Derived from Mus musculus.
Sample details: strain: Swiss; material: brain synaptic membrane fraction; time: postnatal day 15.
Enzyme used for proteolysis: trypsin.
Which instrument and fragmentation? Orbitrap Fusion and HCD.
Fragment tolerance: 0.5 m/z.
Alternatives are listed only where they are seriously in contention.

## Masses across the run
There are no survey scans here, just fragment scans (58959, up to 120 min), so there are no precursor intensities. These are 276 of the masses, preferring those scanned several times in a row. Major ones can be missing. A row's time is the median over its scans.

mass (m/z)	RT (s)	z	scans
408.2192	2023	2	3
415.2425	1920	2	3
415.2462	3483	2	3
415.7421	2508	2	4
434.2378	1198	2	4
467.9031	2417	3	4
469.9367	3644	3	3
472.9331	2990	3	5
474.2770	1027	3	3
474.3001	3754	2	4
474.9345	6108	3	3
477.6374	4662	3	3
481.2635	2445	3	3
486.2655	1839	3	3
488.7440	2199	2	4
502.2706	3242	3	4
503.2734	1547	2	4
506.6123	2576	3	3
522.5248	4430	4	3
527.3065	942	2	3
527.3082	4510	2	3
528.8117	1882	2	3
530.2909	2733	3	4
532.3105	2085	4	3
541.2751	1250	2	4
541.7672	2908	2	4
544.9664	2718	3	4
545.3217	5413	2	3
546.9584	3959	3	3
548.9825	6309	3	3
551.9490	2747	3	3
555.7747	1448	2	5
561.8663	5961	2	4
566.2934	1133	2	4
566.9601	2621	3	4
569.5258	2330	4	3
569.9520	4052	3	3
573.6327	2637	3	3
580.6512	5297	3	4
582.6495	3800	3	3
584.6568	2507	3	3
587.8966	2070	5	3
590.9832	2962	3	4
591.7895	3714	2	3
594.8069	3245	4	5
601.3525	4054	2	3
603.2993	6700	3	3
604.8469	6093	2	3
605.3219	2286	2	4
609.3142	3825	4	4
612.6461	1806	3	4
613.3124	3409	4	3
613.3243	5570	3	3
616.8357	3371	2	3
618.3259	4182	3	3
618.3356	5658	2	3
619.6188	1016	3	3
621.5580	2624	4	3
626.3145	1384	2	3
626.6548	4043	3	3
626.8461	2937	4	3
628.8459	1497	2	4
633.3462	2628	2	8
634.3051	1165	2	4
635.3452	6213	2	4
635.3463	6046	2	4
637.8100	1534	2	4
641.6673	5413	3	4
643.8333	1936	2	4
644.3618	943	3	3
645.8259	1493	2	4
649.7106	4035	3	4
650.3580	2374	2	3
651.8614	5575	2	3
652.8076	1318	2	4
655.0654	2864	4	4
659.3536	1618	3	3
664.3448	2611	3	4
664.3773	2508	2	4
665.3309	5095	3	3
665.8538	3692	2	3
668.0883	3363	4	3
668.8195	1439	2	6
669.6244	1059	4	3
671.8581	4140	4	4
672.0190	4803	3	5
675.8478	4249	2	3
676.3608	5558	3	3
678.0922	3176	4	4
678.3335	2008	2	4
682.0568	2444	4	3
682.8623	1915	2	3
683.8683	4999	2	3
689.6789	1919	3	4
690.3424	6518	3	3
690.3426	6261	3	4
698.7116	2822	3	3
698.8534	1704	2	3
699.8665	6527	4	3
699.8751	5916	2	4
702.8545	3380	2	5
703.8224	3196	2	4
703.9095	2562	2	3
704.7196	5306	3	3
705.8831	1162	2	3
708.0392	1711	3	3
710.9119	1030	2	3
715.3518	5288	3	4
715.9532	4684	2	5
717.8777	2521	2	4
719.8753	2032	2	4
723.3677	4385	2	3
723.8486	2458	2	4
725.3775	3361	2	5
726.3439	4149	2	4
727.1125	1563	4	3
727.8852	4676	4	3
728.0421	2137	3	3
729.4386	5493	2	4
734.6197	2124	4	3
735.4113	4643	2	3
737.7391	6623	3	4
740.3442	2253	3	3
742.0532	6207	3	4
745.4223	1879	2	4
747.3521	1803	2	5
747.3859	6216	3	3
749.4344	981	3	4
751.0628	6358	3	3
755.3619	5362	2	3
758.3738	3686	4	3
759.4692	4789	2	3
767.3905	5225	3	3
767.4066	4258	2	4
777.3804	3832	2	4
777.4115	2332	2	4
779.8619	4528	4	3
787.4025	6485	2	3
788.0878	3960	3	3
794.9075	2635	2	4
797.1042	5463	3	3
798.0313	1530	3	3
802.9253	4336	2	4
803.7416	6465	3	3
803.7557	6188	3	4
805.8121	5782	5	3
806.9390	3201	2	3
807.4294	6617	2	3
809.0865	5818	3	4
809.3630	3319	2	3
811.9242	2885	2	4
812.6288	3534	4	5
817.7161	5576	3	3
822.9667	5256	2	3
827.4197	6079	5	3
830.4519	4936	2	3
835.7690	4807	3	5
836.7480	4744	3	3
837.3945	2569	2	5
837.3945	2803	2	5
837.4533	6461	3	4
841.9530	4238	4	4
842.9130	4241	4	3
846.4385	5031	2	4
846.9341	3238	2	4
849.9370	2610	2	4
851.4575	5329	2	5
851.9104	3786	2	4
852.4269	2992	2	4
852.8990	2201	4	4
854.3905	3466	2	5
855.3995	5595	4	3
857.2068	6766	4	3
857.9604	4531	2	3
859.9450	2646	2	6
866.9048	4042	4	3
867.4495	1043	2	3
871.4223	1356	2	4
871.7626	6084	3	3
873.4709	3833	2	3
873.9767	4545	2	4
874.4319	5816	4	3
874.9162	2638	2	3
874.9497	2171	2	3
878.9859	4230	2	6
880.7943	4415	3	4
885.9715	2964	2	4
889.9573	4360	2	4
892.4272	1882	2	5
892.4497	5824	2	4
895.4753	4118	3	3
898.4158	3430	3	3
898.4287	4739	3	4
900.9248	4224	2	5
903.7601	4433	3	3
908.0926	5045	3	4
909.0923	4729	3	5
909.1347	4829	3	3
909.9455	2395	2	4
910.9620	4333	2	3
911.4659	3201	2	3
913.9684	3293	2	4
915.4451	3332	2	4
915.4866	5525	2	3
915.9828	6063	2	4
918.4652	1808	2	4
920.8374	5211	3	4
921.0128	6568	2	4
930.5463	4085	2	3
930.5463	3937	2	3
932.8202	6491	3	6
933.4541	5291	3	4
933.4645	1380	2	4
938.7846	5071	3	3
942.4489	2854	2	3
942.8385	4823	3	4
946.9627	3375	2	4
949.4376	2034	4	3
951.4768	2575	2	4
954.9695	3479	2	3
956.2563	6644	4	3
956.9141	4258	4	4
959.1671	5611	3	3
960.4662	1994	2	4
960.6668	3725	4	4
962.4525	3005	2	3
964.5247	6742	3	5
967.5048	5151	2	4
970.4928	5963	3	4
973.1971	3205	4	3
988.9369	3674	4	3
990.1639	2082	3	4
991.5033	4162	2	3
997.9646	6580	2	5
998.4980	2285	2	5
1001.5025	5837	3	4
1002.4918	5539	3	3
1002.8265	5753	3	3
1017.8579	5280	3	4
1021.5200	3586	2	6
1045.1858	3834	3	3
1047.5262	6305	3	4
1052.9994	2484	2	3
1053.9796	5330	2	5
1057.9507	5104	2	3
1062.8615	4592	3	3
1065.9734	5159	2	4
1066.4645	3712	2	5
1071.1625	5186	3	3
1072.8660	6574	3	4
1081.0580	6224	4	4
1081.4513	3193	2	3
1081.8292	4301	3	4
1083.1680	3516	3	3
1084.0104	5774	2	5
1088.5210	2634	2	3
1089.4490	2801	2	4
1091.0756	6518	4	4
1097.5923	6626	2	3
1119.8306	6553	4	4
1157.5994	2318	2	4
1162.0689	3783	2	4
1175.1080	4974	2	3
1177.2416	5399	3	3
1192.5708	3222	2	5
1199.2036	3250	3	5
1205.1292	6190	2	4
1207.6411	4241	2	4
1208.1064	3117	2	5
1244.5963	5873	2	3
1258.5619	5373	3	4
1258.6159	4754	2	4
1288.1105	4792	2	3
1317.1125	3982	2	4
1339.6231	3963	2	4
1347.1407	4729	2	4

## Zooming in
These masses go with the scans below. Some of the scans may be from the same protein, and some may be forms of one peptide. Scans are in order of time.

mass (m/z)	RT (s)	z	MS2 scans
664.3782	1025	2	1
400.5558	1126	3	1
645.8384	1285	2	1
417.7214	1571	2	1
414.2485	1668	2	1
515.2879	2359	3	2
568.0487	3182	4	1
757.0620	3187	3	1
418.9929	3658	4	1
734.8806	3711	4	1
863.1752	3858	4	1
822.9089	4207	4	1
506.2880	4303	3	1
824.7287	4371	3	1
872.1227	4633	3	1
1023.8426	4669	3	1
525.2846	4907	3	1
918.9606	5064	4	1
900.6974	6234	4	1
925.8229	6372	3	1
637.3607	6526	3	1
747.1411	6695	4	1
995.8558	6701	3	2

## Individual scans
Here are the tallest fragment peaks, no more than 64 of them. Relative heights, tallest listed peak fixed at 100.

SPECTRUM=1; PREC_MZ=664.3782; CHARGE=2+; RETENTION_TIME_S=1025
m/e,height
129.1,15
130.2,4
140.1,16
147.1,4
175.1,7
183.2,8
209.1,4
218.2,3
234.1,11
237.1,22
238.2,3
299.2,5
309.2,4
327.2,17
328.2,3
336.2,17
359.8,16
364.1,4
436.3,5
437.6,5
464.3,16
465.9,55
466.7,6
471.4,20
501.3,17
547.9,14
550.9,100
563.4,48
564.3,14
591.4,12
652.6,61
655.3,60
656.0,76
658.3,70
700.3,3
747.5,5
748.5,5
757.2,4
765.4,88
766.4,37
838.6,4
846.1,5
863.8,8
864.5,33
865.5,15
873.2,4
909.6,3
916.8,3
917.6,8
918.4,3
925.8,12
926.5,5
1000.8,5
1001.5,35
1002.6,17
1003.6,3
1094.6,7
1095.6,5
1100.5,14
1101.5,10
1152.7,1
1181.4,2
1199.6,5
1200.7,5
Call: KVVHVPYRDSK
Est. probability: 0.99
Also possible: none found
Source protein: Kinesin-like protein KIF21B (Kif21b, Q9QXL1)
Assigned peaks: 147.1 y1; 234.1 y2; 765.4 y6; 864.5 y7; 1001.5 y8; 501.3 y8++; 1100.5 y9; 550.9 y9++; 1199.6 y10; 327.2 b3; 464.3 b4; 563.4 b5; 1094.6 b9; 547.9 b9++; 129.1 y1-H2O; 747.5 y6-H2O; 309.2 b3-H2O; 299.2 a3; 436.3 a4; 591.4 b10++ or y10-H2O++; 655.3 prec-H2O++; 564.3 b5 isotope; 766.4 y6 isotope; 865.5 y7 isotope; 1002.6 y8 isotope; 1095.6 b9 isotope; 1101.5 y9 isotope

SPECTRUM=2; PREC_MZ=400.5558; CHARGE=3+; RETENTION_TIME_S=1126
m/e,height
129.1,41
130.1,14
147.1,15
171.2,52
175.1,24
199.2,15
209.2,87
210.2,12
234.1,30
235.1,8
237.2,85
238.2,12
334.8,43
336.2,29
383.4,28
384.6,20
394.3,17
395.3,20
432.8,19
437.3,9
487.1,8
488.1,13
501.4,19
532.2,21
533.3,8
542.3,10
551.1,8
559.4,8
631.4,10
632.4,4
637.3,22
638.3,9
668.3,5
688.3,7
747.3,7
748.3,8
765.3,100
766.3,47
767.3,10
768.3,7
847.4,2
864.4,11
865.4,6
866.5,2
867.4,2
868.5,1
Relative to scan 1, this peptide measures about 128.10 Da lighter. Shared peaks include that scan's y1, y2, y6, y7, y8++ and y9++. Shifted by that mass: scan 1's b3 to 199.2 (b2 here), b4 to 336.2 (b3 here).
Call: VVHVPYRDSK
Est. probability: 0.99
Also possible: none found
Source protein: Kinesin-like protein KIF21B (Kif21b, Q9QXL1)
Assigned peaks: 147.1 y1; 234.1 y2; 175.1 y3++; 668.3 y5; 334.8 y5++; 765.3 y6; 383.4 y6++; 864.4 y7; 432.8 y7++; 501.4 y8++; 551.1 y9++; 199.2 b2; 336.2 b3; 532.2 b5; 129.1 y1-H2O; 487.1 y4-H2O; 488.1 y4-NH3; 747.3 y6-H2O; 748.3 y6-NH3; 171.2 a2; 533.3 b5 isotope; 766.3 y6 isotope; 865.4 y7 isotope

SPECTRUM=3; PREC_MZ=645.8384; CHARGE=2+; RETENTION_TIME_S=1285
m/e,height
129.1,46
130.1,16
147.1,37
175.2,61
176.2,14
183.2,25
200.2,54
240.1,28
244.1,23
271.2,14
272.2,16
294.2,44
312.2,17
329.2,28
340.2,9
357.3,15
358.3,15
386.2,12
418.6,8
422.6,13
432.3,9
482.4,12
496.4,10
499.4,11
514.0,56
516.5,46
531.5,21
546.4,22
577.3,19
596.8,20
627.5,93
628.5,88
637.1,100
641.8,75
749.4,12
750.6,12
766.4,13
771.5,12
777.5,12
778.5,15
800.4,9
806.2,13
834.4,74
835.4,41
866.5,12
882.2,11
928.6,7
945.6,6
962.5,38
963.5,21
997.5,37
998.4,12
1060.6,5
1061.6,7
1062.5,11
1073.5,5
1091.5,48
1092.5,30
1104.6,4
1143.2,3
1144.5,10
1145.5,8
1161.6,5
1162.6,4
Call: AQEKGVTGPEFK
Est. probability: 0.99
Also possible: none found
Source protein: Kinesin-like protein KIF21B (Kif21b, Q9QXL1)
Assigned peaks: 147.1 y1; 294.2 y2; 577.3 y5; 777.5 y7; 834.4 y8; 962.5 y9; 1091.5 y10; 546.4 y10++; 200.2 b2; 329.2 b3; 771.5 b8; 386.2 b8++; 997.5 b10; 499.4 b10++; 1144.5 b11; 129.1 y1-H2O; 1073.5 y10-H2O; 183.2 b2-NH3; 312.2 b3-NH3; 637.1 prec-H2O++; 835.4 y8 isotope; 963.5 y9 isotope; 998.4 b10 isotope; 1092.5 y10 isotope; 1145.5 b11 isotope

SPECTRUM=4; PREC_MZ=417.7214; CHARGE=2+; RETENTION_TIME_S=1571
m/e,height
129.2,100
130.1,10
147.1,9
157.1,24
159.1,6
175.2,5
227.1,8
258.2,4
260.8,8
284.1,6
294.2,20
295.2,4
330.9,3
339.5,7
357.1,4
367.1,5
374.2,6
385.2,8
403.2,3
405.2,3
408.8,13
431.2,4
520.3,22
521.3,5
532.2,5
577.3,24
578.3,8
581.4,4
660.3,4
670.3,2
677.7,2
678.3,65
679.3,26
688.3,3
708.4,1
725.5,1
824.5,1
Against scan 3, this peptide measures about 456.23 Da lighter. The peaks in common include scan 3's y1, y2 and y5. Shifted by that mass: scan 3's b11 to 688.3 (b7 here).
Call: GVTGPEFK
Est. probability: 0.99
Also possible: none found
Source protein: Kinesin-like protein KIF21B (Kif21b, Q9QXL1)
Assigned peaks: 147.1 y1; 294.2 y2; 520.3 y4; 260.8 y4++; 577.3 y5; 678.3 y6; 157.1 b2; 258.2 b3; 688.3 b7; 405.2 y3-H2O; 670.3 b7-H2O; 129.2 a2; 408.8 prec-H2O++; 521.3 y4 isotope; 578.3 y5 isotope; 679.3 y6 isotope

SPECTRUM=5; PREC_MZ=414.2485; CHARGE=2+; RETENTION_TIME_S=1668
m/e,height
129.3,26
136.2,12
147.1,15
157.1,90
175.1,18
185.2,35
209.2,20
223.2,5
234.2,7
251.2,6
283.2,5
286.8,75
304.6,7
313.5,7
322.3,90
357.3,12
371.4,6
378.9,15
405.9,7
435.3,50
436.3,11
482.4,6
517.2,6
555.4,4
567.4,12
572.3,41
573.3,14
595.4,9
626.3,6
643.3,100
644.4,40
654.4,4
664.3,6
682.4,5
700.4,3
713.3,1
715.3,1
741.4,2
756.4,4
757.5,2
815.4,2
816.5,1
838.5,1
Call: AIAHLFR
Est. probability: 0.99
Also possible: none found
Source protein: Kinesin-like protein KIF21B (Kif21b, Q9QXL1)
Assigned peaks: 175.1 y1; 322.3 y2; 435.3 y3; 572.3 y4; 286.8 y4++; 643.3 y5; 756.4 y6; 378.9 y6++; 185.2 b2; 555.4 y4-NH3; 626.3 y5-NH3; 157.1 a2 or y1-H2O; 436.3 y3 isotope; 573.3 y4 isotope; 644.4 y5 isotope; 757.5 y6 isotope

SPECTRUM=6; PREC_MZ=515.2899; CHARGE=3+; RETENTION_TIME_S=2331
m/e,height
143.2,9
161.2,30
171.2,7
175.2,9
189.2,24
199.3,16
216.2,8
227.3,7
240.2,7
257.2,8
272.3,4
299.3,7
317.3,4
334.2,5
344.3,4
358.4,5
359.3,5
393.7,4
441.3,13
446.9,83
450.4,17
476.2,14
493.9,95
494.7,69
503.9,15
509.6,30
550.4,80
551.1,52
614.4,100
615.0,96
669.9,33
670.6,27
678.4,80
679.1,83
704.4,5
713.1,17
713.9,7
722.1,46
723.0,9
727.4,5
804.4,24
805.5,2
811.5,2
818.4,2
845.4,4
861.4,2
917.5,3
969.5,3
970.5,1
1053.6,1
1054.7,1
Call: TSQQISALRAEIAR
Est. probability: 0.99
Also possible: none found
Source protein: Kinesin-like protein KIF21B (Kif21b, Q9QXL1)
Assigned peaks: 175.2 y1; 359.3 y3; 358.4 y6++; 450.4 y8++; 493.9 y9++; 550.4 y10++; 614.4 y11++; 678.4 y12++; 722.1 y13++; 189.2 b2; 317.3 b3; 441.3 y8-H2O++; 969.5 y9-NH3; 713.1 y13-H2O++; 299.3 b3-H2O; 161.2 a2; 509.6 prec-H2O+++; 970.5 y9-NH3 isotope

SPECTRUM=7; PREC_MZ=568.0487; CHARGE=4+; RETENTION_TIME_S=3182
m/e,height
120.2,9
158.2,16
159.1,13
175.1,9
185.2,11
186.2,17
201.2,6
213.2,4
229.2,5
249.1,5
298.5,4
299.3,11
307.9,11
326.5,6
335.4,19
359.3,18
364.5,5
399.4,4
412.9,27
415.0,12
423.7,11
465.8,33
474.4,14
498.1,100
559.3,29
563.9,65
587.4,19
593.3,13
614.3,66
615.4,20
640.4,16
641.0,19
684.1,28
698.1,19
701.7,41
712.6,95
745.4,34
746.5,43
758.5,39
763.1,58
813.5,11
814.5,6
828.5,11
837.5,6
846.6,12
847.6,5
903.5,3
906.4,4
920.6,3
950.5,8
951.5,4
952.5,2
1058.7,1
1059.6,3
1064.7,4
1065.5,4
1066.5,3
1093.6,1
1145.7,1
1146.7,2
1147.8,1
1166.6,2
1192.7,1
Call: LRQTDMTGSSQNHLLLDALR
Est. probability: 0.99
Also possible: none found
Source protein: Kinesin-like protein KIF21B (Kif21b, Q9QXL1)
Assigned peaks: 175.1 y1; 359.3 y3; 474.4 y4; 587.4 y5; 813.5 y7; 950.5 y8; 1064.7 y9; 1192.7 y10; 640.4 y11++; 684.1 y12++; 712.6 y13++; 763.1 y14++; 614.3 b5; 307.9 b5++; 745.4 b6; 846.6 b7; 423.7 b7++; 903.5 b8; 158.2 y1-NH3; 1059.6 b10-H2O; 828.5 y15++ or b7-H2O; 563.9 prec-H2O++++; 615.4 b5 isotope; 814.5 y7 isotope; 847.6 b7 isotope; 951.5 y8 isotope

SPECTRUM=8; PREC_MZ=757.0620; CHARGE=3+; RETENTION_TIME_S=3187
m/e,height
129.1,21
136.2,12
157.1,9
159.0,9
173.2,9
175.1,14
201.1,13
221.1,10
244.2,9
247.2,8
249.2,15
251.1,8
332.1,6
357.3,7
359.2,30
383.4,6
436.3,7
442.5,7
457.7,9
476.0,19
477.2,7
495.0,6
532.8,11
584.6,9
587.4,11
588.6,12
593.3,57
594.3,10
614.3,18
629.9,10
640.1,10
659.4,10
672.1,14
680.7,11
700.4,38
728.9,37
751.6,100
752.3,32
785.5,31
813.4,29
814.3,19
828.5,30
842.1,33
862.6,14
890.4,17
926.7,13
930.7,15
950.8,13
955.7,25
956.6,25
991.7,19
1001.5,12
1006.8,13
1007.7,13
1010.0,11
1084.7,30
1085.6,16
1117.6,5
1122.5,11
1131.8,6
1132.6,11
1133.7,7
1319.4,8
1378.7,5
Same neutral mass as scan 7, at another charge and at about the same time. The peaks in common include that scan's b5, y1, y3, y5, y7, y8 and y11++.
Call: LRQTDMTGSSQNHLLLDALR
Est. probability: 0.99
Also possible: none found
Source protein: Kinesin-like protein KIF21B (Kif21b, Q9QXL1)
Assigned peaks: 175.1 y1; 359.2 y3; 587.4 y5; 700.4 y6; 813.4 y7; 950.8 y8; 476.0 y8++; 532.8 y9++; 640.1 y11++; 828.5 y15++; 614.3 b5; 1319.4 b12; 728.9 b13++; 785.5 b14++; 842.1 b15++; 157.1 y1-H2O; 991.7 b18++ or y18-H2O++; 814.3 y7 isotope

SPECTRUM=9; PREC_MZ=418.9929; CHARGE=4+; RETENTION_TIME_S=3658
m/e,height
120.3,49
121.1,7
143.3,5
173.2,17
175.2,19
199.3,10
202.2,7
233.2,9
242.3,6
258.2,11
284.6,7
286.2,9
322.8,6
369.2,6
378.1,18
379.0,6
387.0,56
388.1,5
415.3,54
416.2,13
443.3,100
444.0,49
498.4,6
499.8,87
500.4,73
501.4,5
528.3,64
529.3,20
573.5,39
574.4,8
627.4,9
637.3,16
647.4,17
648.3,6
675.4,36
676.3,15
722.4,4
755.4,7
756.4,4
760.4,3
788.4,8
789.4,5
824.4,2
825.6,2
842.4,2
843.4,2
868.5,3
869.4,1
Call: REELFLLQEALRR
Est. probability: 0.99
Also possible: none found
Source protein: Kinesin-like protein KIF21B (Kif21b, Q9QXL1)
Assigned peaks: 175.2 y1; 322.8 y5++; 387.0 y6++; 443.3 y7++; 499.8 y8++; 573.5 y9++; 286.2 b2; 415.3 b3; 528.3 b4; 675.4 b5; 788.4 b6; 498.4 y4-NH3; 627.4 y5-NH3; 868.5 y7-NH3; 199.3 b3-H2O++; 647.4 a5; 120.3 imm F; 416.2 b3 isotope; 529.3 b4 isotope; 676.3 b5 isotope; 789.4 b6 isotope; 869.4 y7-NH3 isotope

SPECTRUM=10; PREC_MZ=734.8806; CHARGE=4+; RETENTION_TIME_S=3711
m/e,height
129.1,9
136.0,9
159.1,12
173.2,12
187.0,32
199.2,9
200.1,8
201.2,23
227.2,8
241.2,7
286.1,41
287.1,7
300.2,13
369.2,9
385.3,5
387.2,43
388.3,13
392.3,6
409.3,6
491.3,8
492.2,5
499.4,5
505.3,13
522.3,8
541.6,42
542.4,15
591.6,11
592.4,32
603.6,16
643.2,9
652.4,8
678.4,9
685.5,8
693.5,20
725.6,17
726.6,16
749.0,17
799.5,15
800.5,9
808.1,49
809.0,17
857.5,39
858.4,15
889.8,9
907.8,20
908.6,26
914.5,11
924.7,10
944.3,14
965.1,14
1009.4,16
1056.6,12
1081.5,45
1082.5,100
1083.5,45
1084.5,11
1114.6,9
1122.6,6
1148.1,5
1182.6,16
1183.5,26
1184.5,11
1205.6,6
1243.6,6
Call: LTGHIGPVMCLTVTQTSNQHDLVVTGSK
Est. probability: 0.90
Also possible: none found
Source protein: Kinesin-like protein KIF21B (Kif21b, Q9QXL1)
Assigned peaks: 392.3 y4; 491.3 y5; 693.5 y13++; 808.1 y15++; 857.5 y16++; 907.8 y17++; 1081.5 y20++; 409.3 b4; 522.3 b5; 1009.4 b10; 1122.6 b11; 129.1 y1-H2O; 685.5 y7-H2O; 1205.6 b12-H2O; 187.0 a2; 505.3 b10++ or y14+++

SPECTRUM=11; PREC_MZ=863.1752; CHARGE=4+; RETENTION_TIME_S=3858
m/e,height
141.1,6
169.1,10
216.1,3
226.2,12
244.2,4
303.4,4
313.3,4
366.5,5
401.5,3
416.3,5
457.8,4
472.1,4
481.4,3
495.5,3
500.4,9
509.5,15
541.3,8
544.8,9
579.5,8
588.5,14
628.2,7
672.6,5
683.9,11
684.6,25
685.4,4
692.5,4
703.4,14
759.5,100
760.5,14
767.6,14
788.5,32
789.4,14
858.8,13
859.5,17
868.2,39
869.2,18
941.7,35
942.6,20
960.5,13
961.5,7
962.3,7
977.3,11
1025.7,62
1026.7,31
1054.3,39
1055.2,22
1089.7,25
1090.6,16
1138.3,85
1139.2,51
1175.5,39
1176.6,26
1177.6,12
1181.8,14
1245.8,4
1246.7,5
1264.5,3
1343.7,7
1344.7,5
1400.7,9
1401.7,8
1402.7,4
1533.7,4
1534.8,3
Call: ASARNPYSLGASPAGPAFGGSPATSMEDASEVIRK
Est. probability: 0.99
Also possible: none found
Source protein: Kinesin-like protein KIF21B (Kif21b, Q9QXL1)
Assigned peaks: 303.4 y2; 416.3 y3; 366.5 y6++; 1264.5 y11; 1533.7 y14; 767.6 y14++; 868.2 y17++; 941.7 y18++; 977.3 y19++; 1025.7 y20++; 1054.3 y21++; 703.4 y21+++; 1089.7 y22++; 1138.3 y23++; 759.5 y23+++; 1181.8 y24++; 788.5 y24+++; 1245.8 y26++; 500.4 b5; 960.5 b9; 509.5 b10++; 544.8 b11++; 1175.5 b12; 588.5 b12++; 1343.7 b14; 672.6 b14++; 1400.7 b15; 1246.7 y11-H2O; 141.1 b2-H2O; 961.5 b9 isotope; 1176.6 b12 isotope; 1344.7 b14 isotope; 1401.7 b15 isotope; 1534.8 y14 isotope

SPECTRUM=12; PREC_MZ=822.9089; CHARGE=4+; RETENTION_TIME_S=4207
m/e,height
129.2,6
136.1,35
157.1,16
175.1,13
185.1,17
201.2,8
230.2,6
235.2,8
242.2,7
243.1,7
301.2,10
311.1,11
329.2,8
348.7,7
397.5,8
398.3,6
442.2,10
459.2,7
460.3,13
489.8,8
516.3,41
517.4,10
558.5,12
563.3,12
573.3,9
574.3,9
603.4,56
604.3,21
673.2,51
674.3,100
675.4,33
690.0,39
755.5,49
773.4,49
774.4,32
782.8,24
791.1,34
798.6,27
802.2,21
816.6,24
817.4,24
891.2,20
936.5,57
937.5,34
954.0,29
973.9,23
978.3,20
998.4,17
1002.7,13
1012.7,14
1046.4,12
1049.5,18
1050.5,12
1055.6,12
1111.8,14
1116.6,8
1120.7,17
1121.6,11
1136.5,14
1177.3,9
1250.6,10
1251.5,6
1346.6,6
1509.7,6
Call: AITSAQGEHQINQMALSPSGSMLYVASGNAVR
Est. probability: 0.99
Also possible: none found
Source protein: Kinesin-like protein KIF21B (Kif21b, Q9QXL1)
Assigned peaks: 175.1 y1; 459.2 y4; 230.2 y4++; 516.3 y5; 603.4 y6; 674.3 y7; 773.4 y8; 936.5 y9; 1049.5 y10; 798.6 y16++; 185.1 b2; 1136.5 b11; 1250.6 b12; 690.0 b13++; 1509.7 b14; 755.5 b14++; 791.1 b15++; 891.2 b17++; 1120.7 b22++; 1177.3 b23++; 442.2 y4-NH3; 973.9 b19-H2O++; 1002.7 b20-H2O++; 1111.8 b22-H2O++; 157.1 a2 or y1-H2O; 136.1 imm Y; 517.4 y5 isotope; 604.3 y6 isotope; 675.4 y7 isotope; 774.4 y8 isotope; 937.5 y9 isotope; 1050.5 y10 isotope; 1251.5 b12 isotope

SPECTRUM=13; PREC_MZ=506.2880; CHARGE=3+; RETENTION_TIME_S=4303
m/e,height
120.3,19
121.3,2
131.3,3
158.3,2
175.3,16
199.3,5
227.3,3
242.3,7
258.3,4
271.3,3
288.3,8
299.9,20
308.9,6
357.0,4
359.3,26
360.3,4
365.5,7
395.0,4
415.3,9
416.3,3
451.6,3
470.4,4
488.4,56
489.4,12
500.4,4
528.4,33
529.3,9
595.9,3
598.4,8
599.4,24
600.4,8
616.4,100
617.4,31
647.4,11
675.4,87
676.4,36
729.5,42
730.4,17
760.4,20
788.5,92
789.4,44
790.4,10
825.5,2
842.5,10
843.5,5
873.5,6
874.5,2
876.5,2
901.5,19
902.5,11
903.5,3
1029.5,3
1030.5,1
Relative to scan 9, this peptide measures about 156.10 Da lighter. Shared peaks include scan 9's b3, b4, b5, b6 and y1. Shifted by that mass, divided by the ion's charge: that scan's y6++ to 308.9 (y5++ here), y7++ to 365.5 (y6++ here).
Call: REELFLLQEALR
Est. probability: 0.99
Also possible: none found
Source protein: Kinesin-like protein KIF21B (Kif21b, Q9QXL1)
Assigned peaks: 175.3 y1; 288.3 y2; 359.3 y3; 488.4 y4; 616.4 y5; 308.9 y5++; 729.5 y6; 365.5 y6++; 842.5 y7; 415.3 b3; 528.4 b4; 675.4 b5; 788.5 b6; 395.0 b6++; 901.5 b7; 451.6 b7++; 158.3 y1-NH3; 271.3 y2-NH3; 470.4 y4-H2O; 598.4 y5-H2O; 599.4 y5-NH3; 258.3 a2; 647.4 a5; 120.3 imm F; 360.3 y3 isotope; 416.3 b3 isotope; 489.4 y4 isotope; 529.3 b4 isotope; 600.4 y5-NH3 isotope; 617.4 y5 isotope; 676.4 b5 isotope; 730.4 y6 isotope; 789.4 b6 isotope; 843.5 y7 isotope; 902.5 b7 isotope

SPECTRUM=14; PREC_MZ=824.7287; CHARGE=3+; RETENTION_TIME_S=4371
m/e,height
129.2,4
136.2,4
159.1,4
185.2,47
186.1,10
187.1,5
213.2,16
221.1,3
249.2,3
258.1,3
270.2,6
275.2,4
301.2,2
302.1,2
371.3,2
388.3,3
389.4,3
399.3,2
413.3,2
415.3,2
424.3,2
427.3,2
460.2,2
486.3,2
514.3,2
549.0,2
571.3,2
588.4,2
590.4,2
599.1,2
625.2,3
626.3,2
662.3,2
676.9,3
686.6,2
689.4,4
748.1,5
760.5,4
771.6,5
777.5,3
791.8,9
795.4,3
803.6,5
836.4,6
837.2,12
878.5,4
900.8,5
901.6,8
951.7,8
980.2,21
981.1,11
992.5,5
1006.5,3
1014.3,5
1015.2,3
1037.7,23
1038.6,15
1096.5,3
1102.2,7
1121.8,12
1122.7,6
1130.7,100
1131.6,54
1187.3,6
Call: VIGEDGTEGYSDLFRENAMLQK
Est. probability: 0.99
Also possible: none found
Source protein: Kinesin-like protein KIF21B (Kif21b, Q9QXL1)
Assigned peaks: 275.2 y2; 388.3 y3; 836.4 y14++; 951.7 y16++; 980.2 y17++; 1037.7 y18++; 1102.2 y19++; 1130.7 y20++; 1187.3 y21++; 791.8 y21+++; 213.2 b2; 270.2 b3; 399.3 b4; 514.3 b5; 571.3 b6; 1121.8 y20-H2O++; 185.2 a2; 136.2 imm Y

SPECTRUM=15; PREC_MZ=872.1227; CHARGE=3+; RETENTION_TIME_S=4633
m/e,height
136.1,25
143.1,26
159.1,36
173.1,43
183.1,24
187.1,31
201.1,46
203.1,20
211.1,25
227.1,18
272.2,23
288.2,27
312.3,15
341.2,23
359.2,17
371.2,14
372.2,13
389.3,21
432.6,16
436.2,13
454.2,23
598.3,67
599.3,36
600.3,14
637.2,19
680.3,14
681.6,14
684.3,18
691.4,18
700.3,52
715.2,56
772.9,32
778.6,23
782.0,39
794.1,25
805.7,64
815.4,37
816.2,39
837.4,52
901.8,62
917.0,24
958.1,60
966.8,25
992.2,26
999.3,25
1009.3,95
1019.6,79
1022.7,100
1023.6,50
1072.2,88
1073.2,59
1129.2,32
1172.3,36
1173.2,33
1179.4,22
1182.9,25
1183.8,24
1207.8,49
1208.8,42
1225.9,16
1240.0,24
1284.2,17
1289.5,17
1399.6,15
Call: SLASLVEIKEDGVGFSIRDPYYR
Est. probability: 0.99
Also possible: none found
Source protein: Kinesin-like protein KIF21B (Kif21b, Q9QXL1)
Assigned peaks: 598.3 y4; 772.9 y13++; 837.4 y14++; 901.8 y15++; 958.1 y16++; 1022.7 y17++; 1072.2 y18++; 1172.3 y20++; 782.0 y20+++; 1207.8 y21++; 805.7 y21+++; 201.1 b2; 272.2 b3; 359.2 b4; 1009.3 b19++; 183.1 b2-H2O; 341.2 b4-H2O; 454.2 b5-H2O; 173.1 a2; 700.3 b7 or b14++; 715.2 y12++ or y18+++; 136.1 imm Y

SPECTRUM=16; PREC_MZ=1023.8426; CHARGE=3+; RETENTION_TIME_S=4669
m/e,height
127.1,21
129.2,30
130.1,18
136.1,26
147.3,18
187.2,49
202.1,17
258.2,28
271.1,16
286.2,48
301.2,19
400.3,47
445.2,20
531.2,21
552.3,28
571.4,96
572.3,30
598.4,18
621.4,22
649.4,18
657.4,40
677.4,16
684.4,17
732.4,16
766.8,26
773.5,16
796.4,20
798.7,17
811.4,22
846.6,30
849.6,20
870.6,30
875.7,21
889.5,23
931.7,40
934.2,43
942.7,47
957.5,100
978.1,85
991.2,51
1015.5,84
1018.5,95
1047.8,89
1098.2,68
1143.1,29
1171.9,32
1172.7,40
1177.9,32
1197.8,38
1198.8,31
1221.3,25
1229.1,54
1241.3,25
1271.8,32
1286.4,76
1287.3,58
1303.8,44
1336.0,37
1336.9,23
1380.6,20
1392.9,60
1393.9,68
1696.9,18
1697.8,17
Call: VWNVDNFTPIGEIKGHDSPINAICTNSK
Est. probability: 0.90
Also possible: none found
Source protein: Kinesin-like protein KIF21B (Kif21b, Q9QXL1)
Assigned peaks: 147.3 y1; 552.3 y5; 531.2 y10++; 849.6 y16++; 942.7 y18++; 1047.8 y20++; 1098.2 y21++; 732.4 y21+++; 1171.9 y22++; 1229.1 y23++; 1286.4 y24++; 1336.0 y25++; 1392.9 y26++; 991.2 y27+++; 286.2 b2; 400.3 b3; 129.2 y1-H2O; 798.7 b14-H2O++; 258.2 a2

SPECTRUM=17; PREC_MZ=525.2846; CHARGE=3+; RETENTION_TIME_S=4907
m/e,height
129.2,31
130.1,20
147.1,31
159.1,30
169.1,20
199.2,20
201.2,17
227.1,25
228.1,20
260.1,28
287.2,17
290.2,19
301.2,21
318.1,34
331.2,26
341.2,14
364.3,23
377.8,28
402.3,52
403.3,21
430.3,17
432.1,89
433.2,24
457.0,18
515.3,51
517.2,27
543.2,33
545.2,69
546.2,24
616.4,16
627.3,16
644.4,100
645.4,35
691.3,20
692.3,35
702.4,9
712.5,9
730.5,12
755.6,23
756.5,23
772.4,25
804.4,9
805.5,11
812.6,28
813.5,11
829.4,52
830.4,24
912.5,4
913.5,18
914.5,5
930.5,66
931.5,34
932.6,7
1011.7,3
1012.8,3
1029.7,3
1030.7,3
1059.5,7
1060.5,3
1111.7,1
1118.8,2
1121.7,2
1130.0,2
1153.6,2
Call: MWNLVTGQEIAALK
Est. probability: 0.99
Also possible: none found
Source protein: Kinesin-like protein KIF21B (Kif21b, Q9QXL1)
Assigned peaks: 147.1 y1; 260.1 y2; 331.2 y3; 402.3 y4; 515.3 y5; 644.4 y6; 772.4 y7; 829.4 y8; 930.5 y9; 1029.7 y10; 318.1 b2; 432.1 b3; 545.2 b4; 1059.5 b9; 377.8 y7-H2O++; 1011.7 y10-H2O; 517.2 a4; 627.3 b5-NH3 or y6-NH3; 159.1 imm W; 433.2 b3 isotope; 546.2 b4 isotope; 645.4 y6 isotope; 830.4 y8 isotope; 931.5 y9 isotope; 1060.5 b9 isotope

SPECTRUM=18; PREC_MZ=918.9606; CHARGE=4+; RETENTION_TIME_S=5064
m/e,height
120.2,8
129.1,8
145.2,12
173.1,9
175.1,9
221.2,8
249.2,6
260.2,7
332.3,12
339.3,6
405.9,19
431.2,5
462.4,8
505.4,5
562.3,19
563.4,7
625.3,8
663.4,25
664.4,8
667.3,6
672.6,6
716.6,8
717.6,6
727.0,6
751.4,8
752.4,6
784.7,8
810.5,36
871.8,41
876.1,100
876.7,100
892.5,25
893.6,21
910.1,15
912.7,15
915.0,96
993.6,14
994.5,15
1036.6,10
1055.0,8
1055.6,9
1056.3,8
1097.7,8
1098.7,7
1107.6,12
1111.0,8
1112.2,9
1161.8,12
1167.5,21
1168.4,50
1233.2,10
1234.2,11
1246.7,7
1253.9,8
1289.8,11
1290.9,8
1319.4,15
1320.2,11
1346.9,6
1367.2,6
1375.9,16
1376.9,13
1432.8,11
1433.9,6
Call: unknown

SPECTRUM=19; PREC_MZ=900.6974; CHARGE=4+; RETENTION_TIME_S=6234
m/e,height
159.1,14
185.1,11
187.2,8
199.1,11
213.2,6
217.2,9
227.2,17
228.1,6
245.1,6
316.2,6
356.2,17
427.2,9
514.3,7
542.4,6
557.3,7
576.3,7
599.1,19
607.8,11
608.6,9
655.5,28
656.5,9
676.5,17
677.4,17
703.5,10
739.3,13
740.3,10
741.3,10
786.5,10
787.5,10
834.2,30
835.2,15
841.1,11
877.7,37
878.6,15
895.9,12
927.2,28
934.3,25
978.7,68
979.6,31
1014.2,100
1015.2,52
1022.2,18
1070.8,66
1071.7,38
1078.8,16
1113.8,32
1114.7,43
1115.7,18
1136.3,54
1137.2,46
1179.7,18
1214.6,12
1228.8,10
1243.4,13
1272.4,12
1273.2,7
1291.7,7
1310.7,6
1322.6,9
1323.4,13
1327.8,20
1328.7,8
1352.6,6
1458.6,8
Call: LLQDSLGGNSQTIMIACVSPSDRDFMETLNTLK selected as M+2
Est. probability: 0.90
Also possible: none found
Source protein: Kinesin-like protein KIF21B (Kif21b, Q9QXL1) (or a close relative)
Assigned peaks: 834.2 y14++; 877.7 y15++; 927.2 y16++; 978.7 y17++; 1014.2 y18++; 676.5 y18+++; 1070.8 y19++; 1136.3 y20++; 227.2 b2; 557.3 b5; 1113.8 b11; 1214.6 b12; 1327.8 b13; 1078.8 y9-H2O; 1310.7 b13-NH3; 199.1 a2; 895.9 prec-H2O++++; 1328.7 b13 isotope

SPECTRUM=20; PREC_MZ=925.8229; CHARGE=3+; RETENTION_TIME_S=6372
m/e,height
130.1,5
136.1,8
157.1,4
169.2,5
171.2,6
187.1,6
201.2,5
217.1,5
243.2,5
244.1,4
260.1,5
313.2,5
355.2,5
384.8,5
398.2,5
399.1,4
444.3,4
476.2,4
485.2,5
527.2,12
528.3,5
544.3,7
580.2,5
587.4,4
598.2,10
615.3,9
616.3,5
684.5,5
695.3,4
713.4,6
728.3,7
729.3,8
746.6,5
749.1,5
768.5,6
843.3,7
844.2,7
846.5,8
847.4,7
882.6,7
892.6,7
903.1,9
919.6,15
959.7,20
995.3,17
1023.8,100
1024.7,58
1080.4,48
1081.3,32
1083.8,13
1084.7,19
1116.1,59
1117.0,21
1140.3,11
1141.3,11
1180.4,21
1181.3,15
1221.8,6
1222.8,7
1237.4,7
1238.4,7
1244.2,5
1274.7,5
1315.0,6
Call: AGDGNEAIGALIQNYIREIEELRTK selected as M+2
Est. probability: 0.98
Also possible: none found
Source protein: Kinesin-like protein KIF21B (Kif21b, Q9QXL1)
Assigned peaks: 846.5 y13++; 903.1 y14++; 959.7 y15++; 995.3 y16++; 1023.8 y17++; 1080.4 y18++; 1116.1 y19++; 1180.4 y20++; 1237.4 y21++; 544.3 b6; 615.3 b7; 728.3 b8; 130.1 y1-NH3; 398.2 b5-NH3; 527.2 b6-NH3; 598.2 b7-NH3; 919.6 prec-H2O+++; 136.1 imm Y; 528.3 b6-NH3 isotope

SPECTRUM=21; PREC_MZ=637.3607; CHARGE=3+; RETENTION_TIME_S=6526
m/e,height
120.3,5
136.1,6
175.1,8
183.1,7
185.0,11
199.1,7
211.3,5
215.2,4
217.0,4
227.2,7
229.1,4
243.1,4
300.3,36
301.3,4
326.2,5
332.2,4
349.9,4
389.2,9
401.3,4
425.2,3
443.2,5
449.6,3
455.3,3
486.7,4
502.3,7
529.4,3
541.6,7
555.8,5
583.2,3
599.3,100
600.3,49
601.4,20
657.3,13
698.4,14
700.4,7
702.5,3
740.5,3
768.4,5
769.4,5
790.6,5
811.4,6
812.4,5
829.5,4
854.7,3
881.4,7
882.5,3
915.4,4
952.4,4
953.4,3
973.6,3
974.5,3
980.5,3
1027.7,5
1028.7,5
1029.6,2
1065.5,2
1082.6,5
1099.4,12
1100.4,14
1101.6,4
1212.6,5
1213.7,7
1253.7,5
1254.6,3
Call: LAFPDLPESELVPLITR
Est. probability: 0.99
Also possible: none found
Source protein: Arf-GAP with dual PH domain-containing protein 2 (Adap2, Q8R2V5)
Assigned peaks: 175.1 y1; 389.2 y3; 502.3 y4; 599.3 y5; 300.3 y5++; 698.4 y6; 811.4 y7; 1027.7 y9; 1253.7 y11; 185.0 b2; 332.2 b3; 657.3 b6; 1099.4 b10; 1212.6 b11; 952.4 b9-H2O; 600.3 y5 isotope; 1254.6 y11 isotope

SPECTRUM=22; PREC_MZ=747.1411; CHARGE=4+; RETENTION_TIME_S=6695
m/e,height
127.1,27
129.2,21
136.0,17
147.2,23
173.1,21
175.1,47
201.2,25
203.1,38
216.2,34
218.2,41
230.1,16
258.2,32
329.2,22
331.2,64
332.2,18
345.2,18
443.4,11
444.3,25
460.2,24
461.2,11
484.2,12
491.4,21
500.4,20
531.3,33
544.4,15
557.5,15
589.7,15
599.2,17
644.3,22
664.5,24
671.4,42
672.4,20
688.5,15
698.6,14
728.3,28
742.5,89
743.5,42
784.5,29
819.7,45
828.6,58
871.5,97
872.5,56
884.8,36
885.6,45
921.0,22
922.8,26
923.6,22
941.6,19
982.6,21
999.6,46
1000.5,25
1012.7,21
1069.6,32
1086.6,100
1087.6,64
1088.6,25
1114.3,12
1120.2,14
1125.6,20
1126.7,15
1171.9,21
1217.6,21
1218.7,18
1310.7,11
Call: AMQEAIDAINNRVTQLMSQEANLLLAK
Est. probability: 0.99
Also possible: none found
Source protein: Kinesin-like protein KIF21B (Kif21b, Q9QXL1)
Assigned peaks: 147.2 y1; 218.2 y2; 331.2 y3; 444.3 y4; 557.5 y5; 671.4 y6; 742.5 y7; 871.5 y8; 999.6 y9; 500.4 y9++; 1086.6 y10; 1217.6 y11; 1114.3 y20++; 1171.9 y21++; 203.1 b2; 460.2 b4; 531.3 b5; 644.3 b6; 664.5 b12++; 828.6 b15++; 884.8 b16++; 201.2 y2-NH3; 982.6 y9-NH3; 1310.7 b12-NH3; 941.6 b17-H2O++; 175.1 a2; 1069.6 y10-NH3 or y19-H2O++; 672.4 y6 isotope; 743.5 y7 isotope; 872.5 y8 isotope; 1000.5 y9 isotope; 1087.6 y10 isotope; 1218.7 y11 isotope

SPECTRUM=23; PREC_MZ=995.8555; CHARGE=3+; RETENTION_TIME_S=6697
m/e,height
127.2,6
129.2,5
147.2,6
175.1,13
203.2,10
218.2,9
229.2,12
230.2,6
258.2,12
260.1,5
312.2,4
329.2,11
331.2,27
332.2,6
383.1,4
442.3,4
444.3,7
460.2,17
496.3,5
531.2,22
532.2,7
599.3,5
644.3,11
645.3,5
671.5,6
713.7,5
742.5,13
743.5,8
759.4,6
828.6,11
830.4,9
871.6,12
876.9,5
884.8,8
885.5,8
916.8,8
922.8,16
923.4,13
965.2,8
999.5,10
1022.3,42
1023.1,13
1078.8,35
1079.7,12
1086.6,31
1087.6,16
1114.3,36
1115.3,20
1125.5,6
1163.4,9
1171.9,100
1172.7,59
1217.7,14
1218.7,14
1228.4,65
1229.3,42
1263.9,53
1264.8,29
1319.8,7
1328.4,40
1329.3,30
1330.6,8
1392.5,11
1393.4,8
The same neutral mass as scan 22, in a different charge state and at about the same time. Recurring here: that scan's y6, y7, y8, y9, y10, y11, y20++ and y21++.
Call: AMQEAIDAINNRVTQLMSQEANLLLAK
Est. probability: 0.99
Also possible: none found
Source protein: Kinesin-like protein KIF21B (Kif21b, Q9QXL1)
Assigned peaks: 147.2 y1; 218.2 y2; 331.2 y3; 444.3 y4; 671.5 y6; 742.5 y7; 871.6 y8; 999.5 y9; 1086.6 y10; 1217.7 y11; 965.2 y17++; 1022.3 y18++; 1078.8 y19++; 1114.3 y20++; 1171.9 y21++; 1228.4 y22++; 1263.9 y23++; 1392.5 y25++; 203.2 b2; 460.2 b4; 531.2 b5; 644.3 b6; 759.4 b7; 830.4 b8; 828.6 b15++; 884.8 b16++; 129.2 y1-H2O; 442.3 b4-H2O; 175.1 a2; 1328.4 y24++ or b24++; 532.2 b5 isotope; 645.3 b6 isotope; 1087.6 y10 isotope

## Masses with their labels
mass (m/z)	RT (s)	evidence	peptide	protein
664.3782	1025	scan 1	KVVHVPYRDSK	Kif21b
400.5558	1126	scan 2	VVHVPYRDSK	Kif21b
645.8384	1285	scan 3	AQEKGVTGPEFK	Kif21b
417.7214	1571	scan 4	GVTGPEFK	Kif21b
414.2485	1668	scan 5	AIAHLFR	Kif21b
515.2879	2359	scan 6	TSQQISALRAEIAR	Kif21b
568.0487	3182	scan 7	LRQTDMTGSSQNHLLLDALR	Kif21b
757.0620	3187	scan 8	LRQTDMTGSSQNHLLLDALR	Kif21b
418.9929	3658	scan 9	REELFLLQEALRR	Kif21b
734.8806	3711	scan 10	LTGHIGPVMCLTVTQTSNQHDLVVTGSK	Kif21b
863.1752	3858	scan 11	ASARNPYSLGASPAGPAFGGSPATSMEDASEVIRK	Kif21b
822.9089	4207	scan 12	AITSAQGEHQINQMALSPSGSMLYVASGNAVR	Kif21b
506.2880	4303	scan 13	REELFLLQEALR	Kif21b
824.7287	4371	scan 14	VIGEDGTEGYSDLFRENAMLQK	Kif21b
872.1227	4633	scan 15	SLASLVEIKEDGVGFSIRDPYYR	Kif21b
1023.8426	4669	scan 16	VWNVDNFTPIGEIKGHDSPINAICTNSK	Kif21b
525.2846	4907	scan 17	MWNLVTGQEIAALK	Kif21b
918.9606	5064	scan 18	unlabelled	-
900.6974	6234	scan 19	LLQDSLGGNSQTIMIACVSPSDRDFMETLNTLK selected as M+2	Kif21b (or a close relative)
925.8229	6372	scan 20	AGDGNEAIGALIQNYIREIEELRTK selected as M+2	Kif21b
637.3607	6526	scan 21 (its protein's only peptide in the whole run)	LAFPDLPESELVPLITR	Adap2 (rests on one peptide)
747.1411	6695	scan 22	AMQEAIDAINNRVTQLMSQEANLLLAK	Kif21b
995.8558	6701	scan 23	AMQEAIDAINNRVTQLMSQEANLLLAK	Kif21b

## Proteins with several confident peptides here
- Scans 1, 2, 3, 4, 5, 6, 7, 8, 9, 10, 11, 12, 13, 14, 15, 16, 17, 19, 20, 22 and 23: 19 peptides of Kinesin-like protein KIF21B (Kif21b, Q9QXL1). These scans cover residues 116-122, 131-142, 317-327, 331-363, 382-395, 409-430, 441-492, 510-544, 948-960, 1063-1082, 1168-1190, 1334-1347, 1407-1438, 1451-1478 and 1573-1600 of its 1668 residues. 1 of the peptides could also come from a close relative.